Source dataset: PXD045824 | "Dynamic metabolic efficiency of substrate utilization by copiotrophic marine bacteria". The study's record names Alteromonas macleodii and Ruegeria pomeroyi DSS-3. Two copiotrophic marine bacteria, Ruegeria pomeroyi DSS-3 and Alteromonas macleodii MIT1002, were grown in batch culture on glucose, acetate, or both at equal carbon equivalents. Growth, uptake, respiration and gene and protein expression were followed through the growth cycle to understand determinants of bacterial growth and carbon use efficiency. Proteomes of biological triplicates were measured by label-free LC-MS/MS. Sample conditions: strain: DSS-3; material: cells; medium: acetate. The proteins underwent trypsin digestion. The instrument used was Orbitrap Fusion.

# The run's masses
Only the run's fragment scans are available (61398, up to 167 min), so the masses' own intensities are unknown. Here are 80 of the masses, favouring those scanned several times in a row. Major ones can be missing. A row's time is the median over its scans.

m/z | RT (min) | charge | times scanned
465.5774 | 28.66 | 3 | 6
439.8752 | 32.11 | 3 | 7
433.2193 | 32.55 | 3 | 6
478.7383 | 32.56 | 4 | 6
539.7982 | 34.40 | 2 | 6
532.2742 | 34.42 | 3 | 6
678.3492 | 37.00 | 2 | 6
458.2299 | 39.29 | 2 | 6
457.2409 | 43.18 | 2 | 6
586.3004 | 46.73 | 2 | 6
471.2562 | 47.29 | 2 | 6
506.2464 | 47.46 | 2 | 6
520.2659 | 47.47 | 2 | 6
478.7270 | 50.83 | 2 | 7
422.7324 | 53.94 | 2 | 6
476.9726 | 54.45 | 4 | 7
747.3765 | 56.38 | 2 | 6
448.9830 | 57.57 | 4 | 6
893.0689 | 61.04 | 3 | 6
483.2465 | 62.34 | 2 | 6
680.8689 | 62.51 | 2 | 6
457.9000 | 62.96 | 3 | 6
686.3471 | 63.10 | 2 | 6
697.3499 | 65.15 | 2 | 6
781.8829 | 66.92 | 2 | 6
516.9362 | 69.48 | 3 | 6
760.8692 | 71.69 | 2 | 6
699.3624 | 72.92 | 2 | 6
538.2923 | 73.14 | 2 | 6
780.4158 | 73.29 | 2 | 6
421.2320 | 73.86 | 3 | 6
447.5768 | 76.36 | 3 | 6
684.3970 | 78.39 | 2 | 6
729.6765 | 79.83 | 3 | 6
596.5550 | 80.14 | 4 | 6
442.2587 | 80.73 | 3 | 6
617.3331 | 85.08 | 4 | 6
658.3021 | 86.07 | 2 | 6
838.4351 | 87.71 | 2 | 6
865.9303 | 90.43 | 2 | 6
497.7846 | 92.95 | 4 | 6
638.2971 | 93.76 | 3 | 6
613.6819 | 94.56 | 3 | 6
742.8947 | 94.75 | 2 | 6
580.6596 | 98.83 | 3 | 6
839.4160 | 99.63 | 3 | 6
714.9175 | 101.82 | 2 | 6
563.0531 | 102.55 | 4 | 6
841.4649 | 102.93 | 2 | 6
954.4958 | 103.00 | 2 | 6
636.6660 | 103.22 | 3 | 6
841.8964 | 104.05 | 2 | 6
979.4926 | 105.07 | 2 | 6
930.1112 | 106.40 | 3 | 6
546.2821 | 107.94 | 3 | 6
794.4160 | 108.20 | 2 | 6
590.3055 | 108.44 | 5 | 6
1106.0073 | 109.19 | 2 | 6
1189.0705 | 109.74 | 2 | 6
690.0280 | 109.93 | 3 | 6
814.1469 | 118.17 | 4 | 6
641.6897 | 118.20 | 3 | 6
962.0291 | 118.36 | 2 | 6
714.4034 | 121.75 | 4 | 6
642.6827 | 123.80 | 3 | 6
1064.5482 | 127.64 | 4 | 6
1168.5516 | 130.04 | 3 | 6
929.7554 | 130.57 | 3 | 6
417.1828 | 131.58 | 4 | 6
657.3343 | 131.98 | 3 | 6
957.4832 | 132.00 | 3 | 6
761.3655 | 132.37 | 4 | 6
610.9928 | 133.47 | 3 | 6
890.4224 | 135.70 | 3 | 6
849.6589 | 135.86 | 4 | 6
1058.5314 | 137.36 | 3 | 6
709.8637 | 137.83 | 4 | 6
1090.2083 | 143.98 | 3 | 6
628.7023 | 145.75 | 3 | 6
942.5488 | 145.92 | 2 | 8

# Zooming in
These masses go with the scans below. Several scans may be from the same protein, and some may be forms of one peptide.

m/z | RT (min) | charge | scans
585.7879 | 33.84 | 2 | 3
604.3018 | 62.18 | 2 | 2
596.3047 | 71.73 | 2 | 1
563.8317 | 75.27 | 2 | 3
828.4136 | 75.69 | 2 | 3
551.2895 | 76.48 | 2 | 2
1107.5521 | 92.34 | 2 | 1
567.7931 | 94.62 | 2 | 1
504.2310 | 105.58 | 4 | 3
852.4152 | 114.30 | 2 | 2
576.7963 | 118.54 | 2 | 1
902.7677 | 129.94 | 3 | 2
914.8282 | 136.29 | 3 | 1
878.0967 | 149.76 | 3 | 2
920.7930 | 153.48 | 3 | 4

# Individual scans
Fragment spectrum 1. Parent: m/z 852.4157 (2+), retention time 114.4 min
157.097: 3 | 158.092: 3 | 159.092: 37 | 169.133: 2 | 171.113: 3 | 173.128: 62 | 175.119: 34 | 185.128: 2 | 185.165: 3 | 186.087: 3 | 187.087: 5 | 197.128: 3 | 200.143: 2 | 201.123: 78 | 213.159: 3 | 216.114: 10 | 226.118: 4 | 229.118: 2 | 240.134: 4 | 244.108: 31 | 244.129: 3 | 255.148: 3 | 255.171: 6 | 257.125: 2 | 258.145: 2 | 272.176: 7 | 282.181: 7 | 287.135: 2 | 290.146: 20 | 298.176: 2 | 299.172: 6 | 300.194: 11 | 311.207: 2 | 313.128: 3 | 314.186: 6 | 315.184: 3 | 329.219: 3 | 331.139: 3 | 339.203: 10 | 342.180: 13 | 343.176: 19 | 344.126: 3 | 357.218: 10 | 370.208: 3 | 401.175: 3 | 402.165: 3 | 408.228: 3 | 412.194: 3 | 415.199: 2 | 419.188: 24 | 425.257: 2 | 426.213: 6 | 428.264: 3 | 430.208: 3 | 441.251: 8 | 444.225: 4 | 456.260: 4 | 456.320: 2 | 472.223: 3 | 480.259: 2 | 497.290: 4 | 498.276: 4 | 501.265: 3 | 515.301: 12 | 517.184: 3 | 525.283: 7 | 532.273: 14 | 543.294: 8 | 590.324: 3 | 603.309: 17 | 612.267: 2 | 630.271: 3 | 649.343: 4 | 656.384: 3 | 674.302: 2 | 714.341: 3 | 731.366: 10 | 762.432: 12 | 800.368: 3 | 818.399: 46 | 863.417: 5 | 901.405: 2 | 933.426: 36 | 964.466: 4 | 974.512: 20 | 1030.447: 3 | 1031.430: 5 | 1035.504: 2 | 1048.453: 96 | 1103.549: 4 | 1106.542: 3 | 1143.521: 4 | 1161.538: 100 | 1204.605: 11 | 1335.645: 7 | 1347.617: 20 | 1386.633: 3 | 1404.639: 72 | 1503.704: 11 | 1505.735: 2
Fragment annotation: 157.097 [int(VG)], 158.092 [y1-17], 159.092 [Imm-W], 173.128 [a2], 175.119 [y1], 185.128 [int(AI)], 185.165 [int(LV-28)], 201.123 [b2], 213.159 [int(LV)], 216.114 [int(GW-28)], 229.118 [int(LD)], 244.108 [int(GW)], 282.181 [b3-18], 287.135 [int(SQA)], 290.146 [y2], 300.194 [b3], 339.203 [b4-18], 343.176 [int(VGW)], 401.175 [y3-18], 402.165 [y3-17], 415.199 [int(WLD)], 419.188 [y3], 456.260 [int(LVGW)], 515.301 [a5], 525.283 [b5-18], 532.273 [y4], 543.294 [b5], 603.309 [y5], 714.341 [y6-17], 731.366 [y6], 818.399 [y7], 933.426 [y8], 1030.447 [y9-18], 1031.430 [y9-17], 1048.453 [y9], 1143.521 [y10-18], 1161.538 [y10], 1347.617 [y11], 1386.633 [y12-18], 1404.639 [y12], 1503.704 [y13]
Best match: SLVGWLDDSQAIEDR
Est. probability: 0.99
From: Transcriptional regulator, putative (SPO1022, Q5LUN1)

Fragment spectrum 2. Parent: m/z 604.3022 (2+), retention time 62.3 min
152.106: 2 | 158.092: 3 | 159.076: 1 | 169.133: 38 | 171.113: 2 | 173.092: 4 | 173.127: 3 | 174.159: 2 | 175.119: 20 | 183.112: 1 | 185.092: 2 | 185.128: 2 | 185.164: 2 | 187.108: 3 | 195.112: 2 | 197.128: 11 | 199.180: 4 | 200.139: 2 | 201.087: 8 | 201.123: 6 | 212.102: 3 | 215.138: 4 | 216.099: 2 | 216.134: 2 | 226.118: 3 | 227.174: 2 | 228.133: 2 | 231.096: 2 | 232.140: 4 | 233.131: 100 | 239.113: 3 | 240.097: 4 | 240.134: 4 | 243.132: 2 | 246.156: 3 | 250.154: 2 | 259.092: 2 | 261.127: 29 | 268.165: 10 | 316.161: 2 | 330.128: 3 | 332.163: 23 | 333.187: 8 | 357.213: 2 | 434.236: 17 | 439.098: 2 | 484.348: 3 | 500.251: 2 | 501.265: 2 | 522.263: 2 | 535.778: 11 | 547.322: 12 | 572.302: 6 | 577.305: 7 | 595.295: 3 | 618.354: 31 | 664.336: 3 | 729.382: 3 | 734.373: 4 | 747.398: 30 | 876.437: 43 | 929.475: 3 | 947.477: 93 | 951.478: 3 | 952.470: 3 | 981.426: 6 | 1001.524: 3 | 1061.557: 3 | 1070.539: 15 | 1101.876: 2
Fragment annotation: 158.092 [y1-17], 159.076 [int(SA)], 173.092 [int(AE-28)], 175.119 [y1], 185.128 [int(IA)], 197.128 [b2-64], 201.087 [int(AE)], 215.138 [int(LT)], 231.096 [int(EE-28)], 233.131 [a2], 246.156 [y2], 259.092 [int(EE)], 261.127 [b2], 268.165 [b3-64], 316.161 [y3-17], 330.128 [int(AEE)], 332.163 [b3], 333.187 [y3], 434.236 [y4], 547.322 [y5], 572.302 [precursor-64(2+)], 595.295 [precursor-18(2+)], 618.354 [y6], 729.382 [y7-18], 747.398 [y7], 876.437 [y8], 929.475 [y9-18], 947.477 [y9]
Best match: M[Oxidation]IAEEALTSAR
Est. probability: 0.99
From: DUF4139 domain-containing protein (SPO3713, Q5LM51)

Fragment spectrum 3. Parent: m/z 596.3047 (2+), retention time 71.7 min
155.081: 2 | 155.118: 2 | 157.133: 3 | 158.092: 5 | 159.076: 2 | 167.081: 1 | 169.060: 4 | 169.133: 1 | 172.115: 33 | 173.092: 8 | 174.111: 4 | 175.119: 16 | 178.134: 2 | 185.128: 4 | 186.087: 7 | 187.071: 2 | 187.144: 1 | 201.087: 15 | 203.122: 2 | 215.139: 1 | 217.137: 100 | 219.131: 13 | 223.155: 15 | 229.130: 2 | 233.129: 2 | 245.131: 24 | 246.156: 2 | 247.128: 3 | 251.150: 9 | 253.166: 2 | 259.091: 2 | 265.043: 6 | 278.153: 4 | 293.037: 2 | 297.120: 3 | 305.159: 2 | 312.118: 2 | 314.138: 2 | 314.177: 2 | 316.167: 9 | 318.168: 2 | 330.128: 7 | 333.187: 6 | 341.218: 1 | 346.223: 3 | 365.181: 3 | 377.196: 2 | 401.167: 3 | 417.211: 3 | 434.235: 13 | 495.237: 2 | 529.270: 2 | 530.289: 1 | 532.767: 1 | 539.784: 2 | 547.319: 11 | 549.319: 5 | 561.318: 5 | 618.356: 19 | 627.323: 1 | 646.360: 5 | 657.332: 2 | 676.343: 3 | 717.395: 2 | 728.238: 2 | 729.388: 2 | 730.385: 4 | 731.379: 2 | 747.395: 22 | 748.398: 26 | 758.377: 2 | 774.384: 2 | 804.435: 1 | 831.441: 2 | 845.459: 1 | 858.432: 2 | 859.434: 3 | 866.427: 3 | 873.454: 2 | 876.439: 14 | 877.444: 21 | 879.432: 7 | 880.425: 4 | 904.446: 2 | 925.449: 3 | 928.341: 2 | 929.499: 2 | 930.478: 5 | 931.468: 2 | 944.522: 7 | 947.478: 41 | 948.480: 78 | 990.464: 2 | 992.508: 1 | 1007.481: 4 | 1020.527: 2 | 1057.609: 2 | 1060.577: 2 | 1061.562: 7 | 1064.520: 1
Relative to scan 2, the neutral mass is about 15.99 Da lighter. Recurring here: that scan's y2, y3, y4, y5, y6, y7, y8 and y9. Moved by the same mass: scan 2's b2 to 245.131, b3 to 316.167.
Fragment annotation: 157.133 [int(IA-28)], 158.092 [y1-17], 159.076 [int(SA)], 173.092 [int(AE-28)], 175.119 [y1], 185.128 [int(IA)], 187.144 [int(LT-28)], 201.087 [int(AE)], 215.139 [int(LT)], 217.137 [a2], 229.130 [y2-17], 245.131 [b2], 246.156 [y2], 259.091 [int(EE)], 312.118 [int(AEE-18)], 316.167 [b3], 330.128 [int(AEE)], 333.187 [y3], 401.167 [int(AEEA)], 417.211 [y4-17], 434.235 [y4], 530.289 [y5-17], 547.319 [y5], 618.356 [y6], 729.388 [y7-18], 747.395 [y7], 758.377 [b7], 858.432 [y8-18], 859.434 [y8-18 isotope], 876.439 [y8], 947.478 [y9]
Best match: MIAEEALTSAR
Est. probability: 0.99
From: DUF4139 domain-containing protein (SPO3713, Q5LM51)

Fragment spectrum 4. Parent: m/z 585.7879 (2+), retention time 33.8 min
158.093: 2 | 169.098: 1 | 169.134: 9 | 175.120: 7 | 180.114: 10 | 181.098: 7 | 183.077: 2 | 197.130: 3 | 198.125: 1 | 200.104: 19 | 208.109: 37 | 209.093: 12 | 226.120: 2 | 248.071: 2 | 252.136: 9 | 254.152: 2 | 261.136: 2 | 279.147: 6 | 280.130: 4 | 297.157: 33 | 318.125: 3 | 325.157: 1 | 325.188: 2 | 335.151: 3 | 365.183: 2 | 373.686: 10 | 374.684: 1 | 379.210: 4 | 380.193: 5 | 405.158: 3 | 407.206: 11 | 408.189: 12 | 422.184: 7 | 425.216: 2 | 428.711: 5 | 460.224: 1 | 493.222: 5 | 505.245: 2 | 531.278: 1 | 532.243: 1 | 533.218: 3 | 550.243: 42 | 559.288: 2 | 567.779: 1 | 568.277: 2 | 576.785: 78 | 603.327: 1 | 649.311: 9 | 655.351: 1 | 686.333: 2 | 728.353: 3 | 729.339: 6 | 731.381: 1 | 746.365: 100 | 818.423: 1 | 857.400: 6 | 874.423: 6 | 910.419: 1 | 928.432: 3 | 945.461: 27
Fragment annotation: 158.093 [y1-17], 169.098 [int(PA)], 169.134 [int(PV-28)], 175.120 [y1], 197.130 [int(PV)], 198.125 [a2], 200.104 [int(AQ)], 208.109 [b2-18], 209.093 [b2-17], 226.120 [b2], 248.071 [int(SC[Carbamidomethyl])], 254.152 [int(PVG)], 279.147 [b3-18], 280.130 [b3-17], 297.157 [b3], 318.125 [y2-17], 325.157 [y6(2+)], 325.188 [int(QPV)], 335.151 [y2], 373.686 [y7(2+)], 405.158 [y3-17], 407.206 [b4-18], 408.189 [b4-17], 422.184 [y3], 425.216 [b4], 428.711 [y8-18(2+)], 493.222 [y4], 505.245 [b5-17], 533.218 [y5-17], 550.243 [y5], 576.785 [precursor-18(2+)], 603.327 [b6-18], 649.311 [y6], 728.353 [y7-18], 729.339 [y7-17], 731.381 [b8-18], 746.365 [y7], 818.423 [b9-18], 857.400 [y8-17], 874.423 [y8], 928.432 [y9-17], 945.461 [y9]
Best match: QPAQPVGASC[Carbamidomethyl]R
Est. probability: 0.99
From: Transcriptional regulator, putative (SPO1022, Q5LUN1)

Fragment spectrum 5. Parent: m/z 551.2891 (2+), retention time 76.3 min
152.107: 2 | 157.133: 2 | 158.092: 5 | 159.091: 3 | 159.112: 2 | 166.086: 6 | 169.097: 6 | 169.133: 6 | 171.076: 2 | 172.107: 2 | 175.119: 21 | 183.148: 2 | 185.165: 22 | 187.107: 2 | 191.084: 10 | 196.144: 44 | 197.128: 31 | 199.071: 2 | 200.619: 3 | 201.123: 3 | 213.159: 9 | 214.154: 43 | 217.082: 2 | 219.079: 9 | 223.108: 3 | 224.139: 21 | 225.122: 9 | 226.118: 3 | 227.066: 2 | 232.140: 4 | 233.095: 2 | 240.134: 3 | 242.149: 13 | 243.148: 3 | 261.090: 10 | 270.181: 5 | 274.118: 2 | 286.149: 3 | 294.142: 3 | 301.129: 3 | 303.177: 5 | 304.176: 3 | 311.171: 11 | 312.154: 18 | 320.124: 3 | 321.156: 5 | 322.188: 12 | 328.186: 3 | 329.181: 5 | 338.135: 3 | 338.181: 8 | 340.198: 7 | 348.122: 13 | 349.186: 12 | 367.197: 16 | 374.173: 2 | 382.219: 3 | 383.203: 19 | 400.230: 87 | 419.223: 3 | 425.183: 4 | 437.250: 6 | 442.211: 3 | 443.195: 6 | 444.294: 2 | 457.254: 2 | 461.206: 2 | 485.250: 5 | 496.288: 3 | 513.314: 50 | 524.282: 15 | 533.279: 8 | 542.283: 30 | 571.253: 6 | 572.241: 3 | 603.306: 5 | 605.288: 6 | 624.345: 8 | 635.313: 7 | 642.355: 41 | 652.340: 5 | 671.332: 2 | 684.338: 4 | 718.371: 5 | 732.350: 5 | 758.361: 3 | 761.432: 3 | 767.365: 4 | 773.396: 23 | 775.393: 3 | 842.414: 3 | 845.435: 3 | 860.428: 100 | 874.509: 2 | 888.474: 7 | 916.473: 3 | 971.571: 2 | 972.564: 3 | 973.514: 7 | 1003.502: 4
Fragment annotation: 158.092 [y1-17], 169.097 [int(PA)], 175.119 [y1], 191.084 [int(SM-28)], 201.123 [int(LS)], 214.154 [a2], 219.079 [int(SM)], 224.139 [b2-18], 225.122 [b2-17], 226.118 [int(PAG)], 232.140 [y2], 233.095 [int(ME-28)], 242.149 [b2], 261.090 [int(ME)], 286.149 [y3-17], 303.177 [y3], 311.171 [b3-18], 312.154 [b3-17], 329.181 [b3], 348.122 [int(SME)], 374.173 [int(MEL)], 382.219 [y4-18], 383.203 [y4-17], 400.230 [y4], 442.211 [b4-18], 443.195 [b4-17], 461.206 [int(LSME)], 496.288 [y5-17], 513.314 [y5], 542.283 [precursor-18(2+)], 571.253 [b5-18], 572.241 [b5-17], 624.345 [y6-18], 642.355 [y6], 684.338 [b6-18], 773.396 [y7], 842.414 [y8-18], 860.428 [y8], 973.514 [y9]
Best match: QLSMELPAGR
Est. probability: 0.99
From: DUF4139 domain-containing protein (SPO3713, Q5LM51)

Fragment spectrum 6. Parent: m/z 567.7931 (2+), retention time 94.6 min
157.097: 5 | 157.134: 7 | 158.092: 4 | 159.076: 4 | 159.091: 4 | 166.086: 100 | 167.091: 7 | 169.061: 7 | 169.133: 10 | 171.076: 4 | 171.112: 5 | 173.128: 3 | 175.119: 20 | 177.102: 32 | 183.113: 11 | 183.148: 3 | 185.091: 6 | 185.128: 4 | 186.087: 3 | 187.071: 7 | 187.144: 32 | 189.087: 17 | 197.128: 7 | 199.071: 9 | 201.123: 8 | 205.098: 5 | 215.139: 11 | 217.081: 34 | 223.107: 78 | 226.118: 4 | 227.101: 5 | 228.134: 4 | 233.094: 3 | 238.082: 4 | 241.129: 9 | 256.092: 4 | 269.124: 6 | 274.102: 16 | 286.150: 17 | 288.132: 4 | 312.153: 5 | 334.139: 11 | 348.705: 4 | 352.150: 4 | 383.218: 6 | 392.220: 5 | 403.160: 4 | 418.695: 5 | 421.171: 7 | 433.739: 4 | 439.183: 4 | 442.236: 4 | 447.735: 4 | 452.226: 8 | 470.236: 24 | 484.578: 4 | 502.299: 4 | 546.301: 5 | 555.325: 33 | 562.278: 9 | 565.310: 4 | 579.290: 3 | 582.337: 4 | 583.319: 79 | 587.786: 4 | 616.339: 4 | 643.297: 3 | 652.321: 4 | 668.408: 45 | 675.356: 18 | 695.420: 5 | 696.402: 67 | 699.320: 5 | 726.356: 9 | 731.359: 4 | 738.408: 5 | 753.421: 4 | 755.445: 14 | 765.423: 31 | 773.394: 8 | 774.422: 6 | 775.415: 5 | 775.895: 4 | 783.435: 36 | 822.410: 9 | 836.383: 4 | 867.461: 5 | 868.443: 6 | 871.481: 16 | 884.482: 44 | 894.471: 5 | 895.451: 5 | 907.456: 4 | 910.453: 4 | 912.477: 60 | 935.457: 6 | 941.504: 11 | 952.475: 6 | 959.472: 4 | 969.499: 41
Fragment annotation: 157.097 [int(PS-28)], 159.076 [int(EG-28)], 166.086 [y1], 167.091 [y1 isotope], 169.061 [int(EG-18)], 173.128 [int(SI-28)], 183.113 [int(SI-18)], 185.091 [int(PS)], 187.071 [int(EG)], 189.087 [int(SE-28)], 199.071 [int(SE-18)], 201.123 [int(SI)], 205.098 [y2-18], 217.081 [int(SE)], 223.107 [y2], 227.101 [int(EP)], 256.092 [int(SEG-18)], 269.124 [b2-17], 274.102 [int(SEG)], 286.150 [b2], 334.139 [y3-18], 348.705 [b6(2+)], 352.150 [y3], 383.218 [b7-18(2+)], 392.220 [b7(2+)], 421.171 [y4-18], 439.183 [y4], 447.735 [b8-18(2+)], 452.226 [b4-18], 470.236 [b4], 555.325 [a5], 565.310 [b5-18], 583.319 [b5], 668.408 [a6], 696.402 [b6], 755.445 [a7], 765.423 [b7-18], 783.435 [b7], 884.482 [a8], 894.471 [b8-18], 895.451 [b8-17], 912.477 [b8], 941.504 [a9], 952.475 [b9-17], 969.499 [b9]
Best match: REPSILSEGF
Est. probability: 0.99
From: Transcriptional regulator, putative (SPO1022, Q5LUN1)

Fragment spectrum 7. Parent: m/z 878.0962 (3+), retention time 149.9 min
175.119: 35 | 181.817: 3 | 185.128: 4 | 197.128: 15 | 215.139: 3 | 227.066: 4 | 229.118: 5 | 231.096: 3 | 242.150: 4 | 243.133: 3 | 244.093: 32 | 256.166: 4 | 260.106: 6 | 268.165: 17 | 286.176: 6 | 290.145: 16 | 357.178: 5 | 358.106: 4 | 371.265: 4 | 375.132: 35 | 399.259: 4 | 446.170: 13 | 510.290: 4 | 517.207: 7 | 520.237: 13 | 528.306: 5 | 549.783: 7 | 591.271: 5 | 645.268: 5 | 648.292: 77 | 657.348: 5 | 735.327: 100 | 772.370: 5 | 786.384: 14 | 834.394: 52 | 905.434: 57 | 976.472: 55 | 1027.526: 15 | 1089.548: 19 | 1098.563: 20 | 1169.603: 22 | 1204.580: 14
Fragment annotation: 175.119 [y1], 185.128 [int(AL)], 197.128 [b2-18], 215.139 [b2], 229.118 [int(DL)], 231.096 [int(TE)], 242.150 [int(LQ)], 243.133 [int(LE)], 244.093 [int(QD)], 256.166 [int(LAA)], 260.106 [int(MQ)], 268.165 [b3-18], 286.176 [b3], 290.145 [y2], 357.178 [int(QDL)], 371.265 [a4], 375.132 [int(MQD)], 399.259 [b4], 446.170 [int(AMQD)], 510.290 [b5-18], 520.237 [y4], 528.306 [b5], 591.271 [y5], 648.292 [y6], 657.348 [b6], 735.327 [y7], 786.384 [b7], 834.394 [y8], 905.434 [y9], 976.472 [y10], 1027.526 [b9], 1089.548 [y11], 1098.563 [b10], 1169.603 [b11], 1204.580 [y12]
Best match: LTALEEELQAAMQDLAAVSGATEDR
Est. probability: 0.99
From: DUF4139 domain-containing protein (SPO3713, Q5LM51)

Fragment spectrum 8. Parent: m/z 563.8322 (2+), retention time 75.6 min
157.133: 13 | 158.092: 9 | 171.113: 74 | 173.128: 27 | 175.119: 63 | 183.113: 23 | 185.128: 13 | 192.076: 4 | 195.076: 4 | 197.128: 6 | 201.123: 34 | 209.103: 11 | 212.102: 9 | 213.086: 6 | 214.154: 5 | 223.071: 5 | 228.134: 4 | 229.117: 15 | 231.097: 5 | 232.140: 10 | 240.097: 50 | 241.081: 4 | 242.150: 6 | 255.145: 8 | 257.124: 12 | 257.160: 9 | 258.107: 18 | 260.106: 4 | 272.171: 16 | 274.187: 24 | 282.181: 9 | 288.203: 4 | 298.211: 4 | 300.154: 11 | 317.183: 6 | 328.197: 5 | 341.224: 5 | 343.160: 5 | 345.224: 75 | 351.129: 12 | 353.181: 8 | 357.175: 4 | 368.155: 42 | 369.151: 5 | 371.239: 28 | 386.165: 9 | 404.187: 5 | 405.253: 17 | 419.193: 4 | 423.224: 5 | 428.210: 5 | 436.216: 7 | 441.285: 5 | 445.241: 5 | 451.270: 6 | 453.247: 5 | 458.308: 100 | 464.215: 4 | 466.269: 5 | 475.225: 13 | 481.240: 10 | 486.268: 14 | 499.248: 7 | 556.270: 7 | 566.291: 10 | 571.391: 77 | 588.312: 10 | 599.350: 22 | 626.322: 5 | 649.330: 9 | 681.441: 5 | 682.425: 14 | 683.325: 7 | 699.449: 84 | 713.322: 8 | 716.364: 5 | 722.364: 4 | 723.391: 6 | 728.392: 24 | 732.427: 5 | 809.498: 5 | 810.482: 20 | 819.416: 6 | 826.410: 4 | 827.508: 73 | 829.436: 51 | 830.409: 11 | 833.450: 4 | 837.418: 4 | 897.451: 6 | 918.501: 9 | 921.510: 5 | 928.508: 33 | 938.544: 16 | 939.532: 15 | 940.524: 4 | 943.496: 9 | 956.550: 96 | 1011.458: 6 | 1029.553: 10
Fragment annotation: 157.133 [int(LA-28)], 158.092 [y1-17], 171.113 [b2], 175.119 [y1], 185.128 [int(LA)], 201.123 [int(VE-28)], 214.154 [int(QI-28)], 229.117 [int(VE)], 240.097 [int(EQ-18)], 242.150 [int(QI)], 257.124 [int(QQ)], 257.160 [y2-17], 258.107 [int(EQ)], 274.187 [y2], 298.211 [int(ILA)], 300.154 [b3], 328.197 [y3-17], 345.224 [y3], 357.175 [int(VEQ)], 368.155 [int(EQQ-18)], 386.165 [int(EQQ)], 428.210 [b4], 441.285 [y4-17], 458.308 [y4], 499.248 [int(EQQI)], 556.270 [b5], 571.391 [y5], 682.425 [y6-17], 699.449 [y6], 810.482 [y7-17], 827.508 [y7], 938.544 [y8-18], 939.532 [y8-17], 956.550 [y8]
Best match: AVEQQILAVR
Est. probability: 0.99
From: DUF4139 domain-containing protein (SPO3713, Q5LM51)

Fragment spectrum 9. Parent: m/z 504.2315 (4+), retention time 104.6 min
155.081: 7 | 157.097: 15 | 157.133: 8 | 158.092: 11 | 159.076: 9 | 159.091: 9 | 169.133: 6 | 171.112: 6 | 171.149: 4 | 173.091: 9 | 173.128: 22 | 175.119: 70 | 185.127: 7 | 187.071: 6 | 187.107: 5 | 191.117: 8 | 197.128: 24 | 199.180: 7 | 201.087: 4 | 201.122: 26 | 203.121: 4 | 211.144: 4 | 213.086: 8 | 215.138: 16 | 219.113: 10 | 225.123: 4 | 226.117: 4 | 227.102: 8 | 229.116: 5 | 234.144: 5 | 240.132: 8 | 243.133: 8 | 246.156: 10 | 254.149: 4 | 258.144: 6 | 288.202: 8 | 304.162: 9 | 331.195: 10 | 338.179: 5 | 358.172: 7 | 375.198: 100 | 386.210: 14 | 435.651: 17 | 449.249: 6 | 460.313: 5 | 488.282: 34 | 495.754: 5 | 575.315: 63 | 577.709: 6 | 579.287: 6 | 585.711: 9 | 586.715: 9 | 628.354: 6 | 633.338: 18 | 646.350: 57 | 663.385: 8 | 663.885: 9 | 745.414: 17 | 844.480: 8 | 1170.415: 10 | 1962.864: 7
Fragment annotation: no assignments
Best match: unidentified

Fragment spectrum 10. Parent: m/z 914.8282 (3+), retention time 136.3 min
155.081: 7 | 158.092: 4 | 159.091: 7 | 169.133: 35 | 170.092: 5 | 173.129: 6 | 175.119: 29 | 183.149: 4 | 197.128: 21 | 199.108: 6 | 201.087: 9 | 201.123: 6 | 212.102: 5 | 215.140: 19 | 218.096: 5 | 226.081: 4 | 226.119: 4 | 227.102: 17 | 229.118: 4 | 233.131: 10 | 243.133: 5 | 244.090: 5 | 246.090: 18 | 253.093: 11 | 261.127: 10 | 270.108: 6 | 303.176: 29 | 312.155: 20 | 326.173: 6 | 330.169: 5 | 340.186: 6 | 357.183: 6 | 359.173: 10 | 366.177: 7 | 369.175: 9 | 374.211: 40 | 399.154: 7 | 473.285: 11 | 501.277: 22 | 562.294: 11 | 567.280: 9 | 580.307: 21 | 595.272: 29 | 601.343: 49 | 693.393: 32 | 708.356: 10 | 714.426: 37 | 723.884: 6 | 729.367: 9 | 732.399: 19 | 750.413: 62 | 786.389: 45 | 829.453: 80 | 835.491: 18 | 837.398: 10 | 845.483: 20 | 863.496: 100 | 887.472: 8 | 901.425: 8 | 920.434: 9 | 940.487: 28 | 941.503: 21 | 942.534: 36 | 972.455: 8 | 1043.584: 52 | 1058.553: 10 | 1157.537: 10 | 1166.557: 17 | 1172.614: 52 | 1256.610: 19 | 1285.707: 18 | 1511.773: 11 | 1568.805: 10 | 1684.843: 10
Fragment annotation: 155.081 [int(GP)], 158.092 [y1-17], 169.133 [int(PV-28)], 175.119 [y1], 197.128 [int(PV)], 199.108 [int(PE-28)], 201.123 [int(DL-28)], 215.140 [int(LT)], 227.102 [int(PE)], 229.118 [int(DL)], 243.133 [int(EL)], 253.093 [b2], 270.108 [int(DGP)], 303.176 [y3], 312.155 [int(PVD)], 340.186 [int(PEL)], 357.183 [y4-17], 366.177 [b3], 369.175 [int(PVDG)], 374.211 [y4], 473.285 [y5], 562.294 [b5-18], 580.307 [b5], 595.272 [int(PVDGPE)], 601.343 [y6], 693.393 [b6], 714.426 [y7], 732.399 [b7-18], 750.413 [b7], 829.453 [y8], 845.483 [b8-18], 863.496 [b8], 940.487 [y18(2+)], 942.534 [y9], 1043.584 [y10], 1172.614 [y11], 1285.707 [y12], 1568.805 [y15]
Best match: HDLTLLGIPVDGPELETLDIQVAGAR
Est. probability: 0.99
From: DUF4139 domain-containing protein (SPO3713, Q5LM51)

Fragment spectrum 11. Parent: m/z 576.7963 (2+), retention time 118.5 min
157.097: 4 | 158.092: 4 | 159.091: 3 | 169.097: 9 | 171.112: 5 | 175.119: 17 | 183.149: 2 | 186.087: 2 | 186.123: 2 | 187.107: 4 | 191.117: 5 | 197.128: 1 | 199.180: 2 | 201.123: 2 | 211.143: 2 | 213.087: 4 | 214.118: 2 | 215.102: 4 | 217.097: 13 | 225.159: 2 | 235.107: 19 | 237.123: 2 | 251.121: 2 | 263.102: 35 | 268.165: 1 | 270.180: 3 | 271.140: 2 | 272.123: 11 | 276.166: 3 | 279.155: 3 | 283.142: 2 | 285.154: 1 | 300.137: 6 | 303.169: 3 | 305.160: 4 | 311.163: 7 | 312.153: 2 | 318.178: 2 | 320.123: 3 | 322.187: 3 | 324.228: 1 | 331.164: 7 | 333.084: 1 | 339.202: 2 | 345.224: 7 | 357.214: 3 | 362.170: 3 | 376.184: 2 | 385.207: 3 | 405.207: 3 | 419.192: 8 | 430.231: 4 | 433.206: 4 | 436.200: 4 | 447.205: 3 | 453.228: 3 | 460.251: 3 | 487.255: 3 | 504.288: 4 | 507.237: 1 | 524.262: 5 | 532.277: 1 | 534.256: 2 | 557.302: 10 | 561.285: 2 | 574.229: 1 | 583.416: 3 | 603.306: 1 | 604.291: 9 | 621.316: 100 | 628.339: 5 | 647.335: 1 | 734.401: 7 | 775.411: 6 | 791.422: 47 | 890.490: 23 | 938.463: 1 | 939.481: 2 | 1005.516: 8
Fragment annotation: 157.097 [int(VG)], 158.092 [y1-17], 169.097 [int(PA)], 171.112 [int(GL)], 175.119 [y1], 183.149 [int(LP-28)], 187.107 [int(DV-28)], 211.143 [int(LP)], 215.102 [int(DV)], 235.107 [a2], 263.102 [b2], 268.165 [int(GLP)], 270.180 [int(VGL)], 272.123 [int(DVG)], 300.137 [int(PAM)], 305.160 [y2-17], 311.163 [y5(2+)], 322.187 [y2], 339.202 [int(GLPA)], 362.170 [b3], 385.207 [int(DVGL)], 419.192 [b4], 436.200 [y3-17], 447.205 [int(PAMF)], 453.228 [y3], 507.237 [y4-17], 524.262 [y4], 532.277 [b5], 604.291 [y5-17], 621.316 [y5], 734.401 [y6], 791.422 [y7], 890.490 [y8], 1005.516 [y9]
Best match: FDVGLPAMFR
Est. probability: 0.99
From: Transcriptional regulator, putative (SPO1022, Q5LUN1)

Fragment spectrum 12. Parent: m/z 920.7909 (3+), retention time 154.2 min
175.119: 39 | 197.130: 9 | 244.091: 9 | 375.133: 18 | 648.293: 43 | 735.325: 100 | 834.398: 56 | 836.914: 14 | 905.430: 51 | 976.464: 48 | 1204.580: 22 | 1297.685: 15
Relative to scan 7, the neutral mass is about 128.08 Da heavier. The peaks in common include scan 7's y1, y6, y7, y8, y9, y10 and y12. Shifted by that mass: that scan's b11 to 1297.685 (b12 here).
Fragment annotation: 175.119 [y1], 244.091 [int(QD)], 375.133 [int(MQD)], 648.293 [y6], 735.325 [y7], 834.398 [y8], 905.430 [y9], 976.464 [y10], 1204.580 [y12], 1297.685 [b12]
Best match: KLTALEEELQAAMQDLAAVSGATEDR
Est. probability: 0.90
From: DUF4139 domain-containing protein (SPO3713, Q5LM51)

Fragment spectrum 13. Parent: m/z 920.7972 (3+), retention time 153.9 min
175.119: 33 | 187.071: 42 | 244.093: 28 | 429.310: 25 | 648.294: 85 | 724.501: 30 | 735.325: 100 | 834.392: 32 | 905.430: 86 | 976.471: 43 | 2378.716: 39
The same precursor as scan 12 and at about the same time. Shared peaks include scan 12's y1, y6, y7, y8, y9 and y10.
Fragment annotation: 175.119 [y1], 244.093 [int(QD)], 648.294 [y6], 735.325 [y7], 834.392 [y8], 905.430 [y9], 976.471 [y10]
Best match: KLTALEEELQAAMQDLAAVSGATEDR
Est. probability: 0.60
From: DUF4139 domain-containing protein (SPO3713, Q5LM51), if the peptide is right

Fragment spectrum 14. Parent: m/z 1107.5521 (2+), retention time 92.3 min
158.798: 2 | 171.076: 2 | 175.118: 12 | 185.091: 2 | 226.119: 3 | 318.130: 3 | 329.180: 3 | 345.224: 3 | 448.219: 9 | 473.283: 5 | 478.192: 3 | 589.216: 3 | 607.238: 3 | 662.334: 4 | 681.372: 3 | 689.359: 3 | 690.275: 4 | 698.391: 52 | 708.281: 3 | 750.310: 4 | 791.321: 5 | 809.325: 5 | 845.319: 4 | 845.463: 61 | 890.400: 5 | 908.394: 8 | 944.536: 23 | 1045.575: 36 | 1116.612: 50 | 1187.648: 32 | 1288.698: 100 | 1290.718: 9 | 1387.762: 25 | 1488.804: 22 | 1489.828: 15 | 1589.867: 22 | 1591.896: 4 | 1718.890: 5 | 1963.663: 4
Fragment annotation: 175.118 [y1], 226.119 [int(PQ)], 318.130 [int(STE)], 345.224 [y3], 473.283 [y5], 478.192 [b5-18], 607.238 [b6-18], 681.372 [y7-17], 698.391 [y7], 708.281 [b7-18], 809.325 [b8-18], 845.463 [y8], 908.394 [b9-18], 944.536 [y9], 1045.575 [y10], 1116.612 [y11], 1187.648 [y12], 1288.698 [y13], 1387.762 [y14], 1488.804 [y15], 1589.867 [y16], 1718.890 [y17]
Best match: GSYSTETTVTAATVFPQGAAVR
Est. probability: 0.99
From: DUF4139 domain-containing protein (SPO3713, Q5LM51)

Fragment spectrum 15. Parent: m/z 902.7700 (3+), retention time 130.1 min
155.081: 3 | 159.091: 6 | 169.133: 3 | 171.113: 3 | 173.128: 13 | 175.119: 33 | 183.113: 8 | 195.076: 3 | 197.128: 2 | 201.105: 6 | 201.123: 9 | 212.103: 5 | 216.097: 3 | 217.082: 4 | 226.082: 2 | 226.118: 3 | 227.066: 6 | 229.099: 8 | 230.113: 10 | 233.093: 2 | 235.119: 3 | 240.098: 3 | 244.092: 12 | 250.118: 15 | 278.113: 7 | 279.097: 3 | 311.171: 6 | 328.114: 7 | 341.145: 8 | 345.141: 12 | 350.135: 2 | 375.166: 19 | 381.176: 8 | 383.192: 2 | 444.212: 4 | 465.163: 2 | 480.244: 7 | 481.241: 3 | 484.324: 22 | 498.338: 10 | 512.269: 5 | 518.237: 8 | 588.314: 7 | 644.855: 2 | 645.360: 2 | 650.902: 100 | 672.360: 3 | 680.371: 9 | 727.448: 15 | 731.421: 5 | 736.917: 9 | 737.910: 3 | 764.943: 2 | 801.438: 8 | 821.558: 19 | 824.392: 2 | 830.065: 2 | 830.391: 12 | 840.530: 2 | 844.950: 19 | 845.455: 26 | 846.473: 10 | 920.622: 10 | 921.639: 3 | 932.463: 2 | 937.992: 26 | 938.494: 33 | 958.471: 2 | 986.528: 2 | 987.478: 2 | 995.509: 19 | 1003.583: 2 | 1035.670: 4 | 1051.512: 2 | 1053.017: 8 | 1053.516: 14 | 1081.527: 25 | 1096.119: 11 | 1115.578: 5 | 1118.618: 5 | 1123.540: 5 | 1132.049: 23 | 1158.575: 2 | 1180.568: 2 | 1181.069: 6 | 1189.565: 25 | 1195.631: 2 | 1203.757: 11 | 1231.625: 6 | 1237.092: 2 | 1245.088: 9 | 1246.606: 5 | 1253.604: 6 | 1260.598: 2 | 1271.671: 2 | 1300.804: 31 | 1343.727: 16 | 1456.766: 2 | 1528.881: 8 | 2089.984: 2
Fragment annotation: 159.091 [Imm-W], 173.128 [a2], 175.119 [y1], 183.113 [b2-18], 201.123 [b2], 311.171 [b3-18], 345.141 [int(TQD)], 444.212 [b4], 518.237 [y4], 588.314 [y10(2+)], 644.855 [y11(2+)], 645.360 [y11(2+) isotope], 680.371 [y12(2+)], 736.917 [y13(2+)], 801.438 [y14(2+)], 844.950 [y15(2+)], 845.455 [y15(2+) isotope], 937.992 [y16(2+)], 938.494 [y16(2+) isotope], 958.471 [y8-17], 995.509 [y17(2+)], 1053.017 [y18(2+)], 1053.516 [y18(2+) isotope], 1081.527 [y19(2+)], 1123.540 [y20-17(2+)], 1132.049 [y20(2+)], 1180.568 [y21-18(2+)], 1181.069 [y21-17(2+)], 1189.565 [y21(2+)], 1245.088 [y22-17(2+)], 1253.604 [y22(2+)], 1271.671 [y11-17]
Best match: VTQDTGDDWSEIALSISTLRPMDR
Est. probability: 0.99
From: DUF4139 domain-containing protein (SPO3713, Q5LM51)

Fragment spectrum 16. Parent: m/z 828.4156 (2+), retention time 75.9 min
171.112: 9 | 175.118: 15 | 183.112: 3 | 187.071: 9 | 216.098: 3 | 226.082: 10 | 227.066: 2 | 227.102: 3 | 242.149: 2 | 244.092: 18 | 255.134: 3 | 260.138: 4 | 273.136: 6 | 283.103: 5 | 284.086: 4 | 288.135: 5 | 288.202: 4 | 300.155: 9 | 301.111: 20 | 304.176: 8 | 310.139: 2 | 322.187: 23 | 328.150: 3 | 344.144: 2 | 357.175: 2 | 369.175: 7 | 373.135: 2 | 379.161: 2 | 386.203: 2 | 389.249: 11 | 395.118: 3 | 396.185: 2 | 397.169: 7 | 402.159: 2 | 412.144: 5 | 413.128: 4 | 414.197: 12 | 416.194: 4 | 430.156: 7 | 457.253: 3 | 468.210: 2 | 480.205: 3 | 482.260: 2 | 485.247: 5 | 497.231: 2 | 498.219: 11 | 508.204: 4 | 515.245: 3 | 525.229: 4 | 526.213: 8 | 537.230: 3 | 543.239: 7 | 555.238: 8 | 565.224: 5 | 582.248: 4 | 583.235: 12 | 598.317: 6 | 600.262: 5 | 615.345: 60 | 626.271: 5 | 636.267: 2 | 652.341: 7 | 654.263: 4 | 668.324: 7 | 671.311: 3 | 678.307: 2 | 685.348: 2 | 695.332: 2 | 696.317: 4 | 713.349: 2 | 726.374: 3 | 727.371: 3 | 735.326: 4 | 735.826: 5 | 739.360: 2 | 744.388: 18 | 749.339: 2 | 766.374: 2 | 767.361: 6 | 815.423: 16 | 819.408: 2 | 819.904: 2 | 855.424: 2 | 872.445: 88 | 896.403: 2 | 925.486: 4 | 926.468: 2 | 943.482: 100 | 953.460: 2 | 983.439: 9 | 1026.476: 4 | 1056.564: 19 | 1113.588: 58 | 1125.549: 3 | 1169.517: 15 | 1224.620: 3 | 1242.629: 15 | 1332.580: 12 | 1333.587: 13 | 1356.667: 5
Fragment annotation: 171.112 [b2], 175.118 [y1], 187.071 [int(GE)], 216.098 [int(EN-28)], 226.082 [int(EN-18)], 227.102 [int(EP)], 242.149 [int(GLA)], 244.092 [int(EN)], 283.103 [int(GEN-18)], 288.202 [y2], 300.155 [b3], 301.111 [int(GEN)], 310.139 [int(PET-18)], 328.150 [int(PET)], 373.135 [int(ENE)], 386.203 [a4], 389.249 [y3], 396.185 [b4-18], 397.169 [b4-17], 414.197 [b4], 430.156 [int(GENE)], 515.245 [a5], 525.229 [b5-18], 526.213 [b5-17], 543.239 [b5], 582.248 [b6-18], 583.235 [b6-17], 598.317 [y5-17], 600.262 [b6], 615.345 [y5], 685.348 [a7], 695.332 [b7-18], 696.317 [b7-17], 713.349 [b7], 726.374 [y6-18], 744.388 [y6], 766.374 [b8-18], 767.361 [b8-17], 815.423 [y7], 819.408 [precursor-18(2+)], 819.904 [precursor-17(2+)], 855.424 [y8-17], 872.445 [y8], 943.482 [y9], 1056.564 [y10], 1113.588 [y11], 1224.620 [y12-18], 1242.629 [y12], 1356.667 [y13]
Best match: LGENEGLAGAEPETLR
Est. probability: 0.99
From: DUF4139 domain-containing protein (SPO3713, Q5LM51)

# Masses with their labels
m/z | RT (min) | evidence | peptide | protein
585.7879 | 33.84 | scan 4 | QPAQPVGASC[Carbamidomethyl]R | Transcriptional regulator, putative (Q5LUN1)
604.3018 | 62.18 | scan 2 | M[Oxidation]IAEEALTSAR | DUF4139 domain-containing protein (Q5LM51)
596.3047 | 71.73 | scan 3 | MIAEEALTSAR | DUF4139 domain-containing protein (Q5LM51)
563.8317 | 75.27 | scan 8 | AVEQQILAVR | DUF4139 domain-containing protein (Q5LM51)
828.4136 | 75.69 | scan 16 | LGENEGLAGAEPETLR | DUF4139 domain-containing protein (Q5LM51)
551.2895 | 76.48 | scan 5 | QLSMELPAGR | DUF4139 domain-containing protein (Q5LM51)
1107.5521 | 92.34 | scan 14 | GSYSTETTVTAATVFPQGAAVR | DUF4139 domain-containing protein (Q5LM51)
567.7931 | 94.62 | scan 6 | REPSILSEGF | Transcriptional regulator, putative (Q5LUN1)
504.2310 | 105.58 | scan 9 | unlabelled | -
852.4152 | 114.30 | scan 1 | SLVGWLDDSQAIEDR | Transcriptional regulator, putative (Q5LUN1)
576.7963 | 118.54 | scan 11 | FDVGLPAMFR | Transcriptional regulator, putative (Q5LUN1)
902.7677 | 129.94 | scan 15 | VTQDTGDDWSEIALSISTLRPMDR | DUF4139 domain-containing protein (Q5LM51)
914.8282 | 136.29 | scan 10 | HDLTLLGIPVDGPELETLDIQVAGAR | DUF4139 domain-containing protein (Q5LM51)
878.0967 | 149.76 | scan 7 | LTALEEELQAAMQDLAAVSGATEDR | DUF4139 domain-containing protein (Q5LM51)
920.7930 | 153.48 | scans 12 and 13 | KLTALEEELQAAMQDLAAVSGATEDR | DUF4139 domain-containing protein (Q5LM51)

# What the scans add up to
- Scans 1, 4, 6 and 11: 4 peptides of Transcriptional regulator, putative (SPO1022, Q5LUN1). These scans cover residues 187-201, 283-292, 402-412 and 423-432 of its 432 residues.
- Scans 2, 3, 5, 7, 8, 10, 12, 14, 15 and 16: 9 peptides of DUF4139 domain-containing protein (SPO3713, Q5LM51). These scans cover residues 36-57, 59-94, 124-133, 156-171, 176-186, 201-226 and 278-301 of its 554 residues. Scan 13 may belong here too.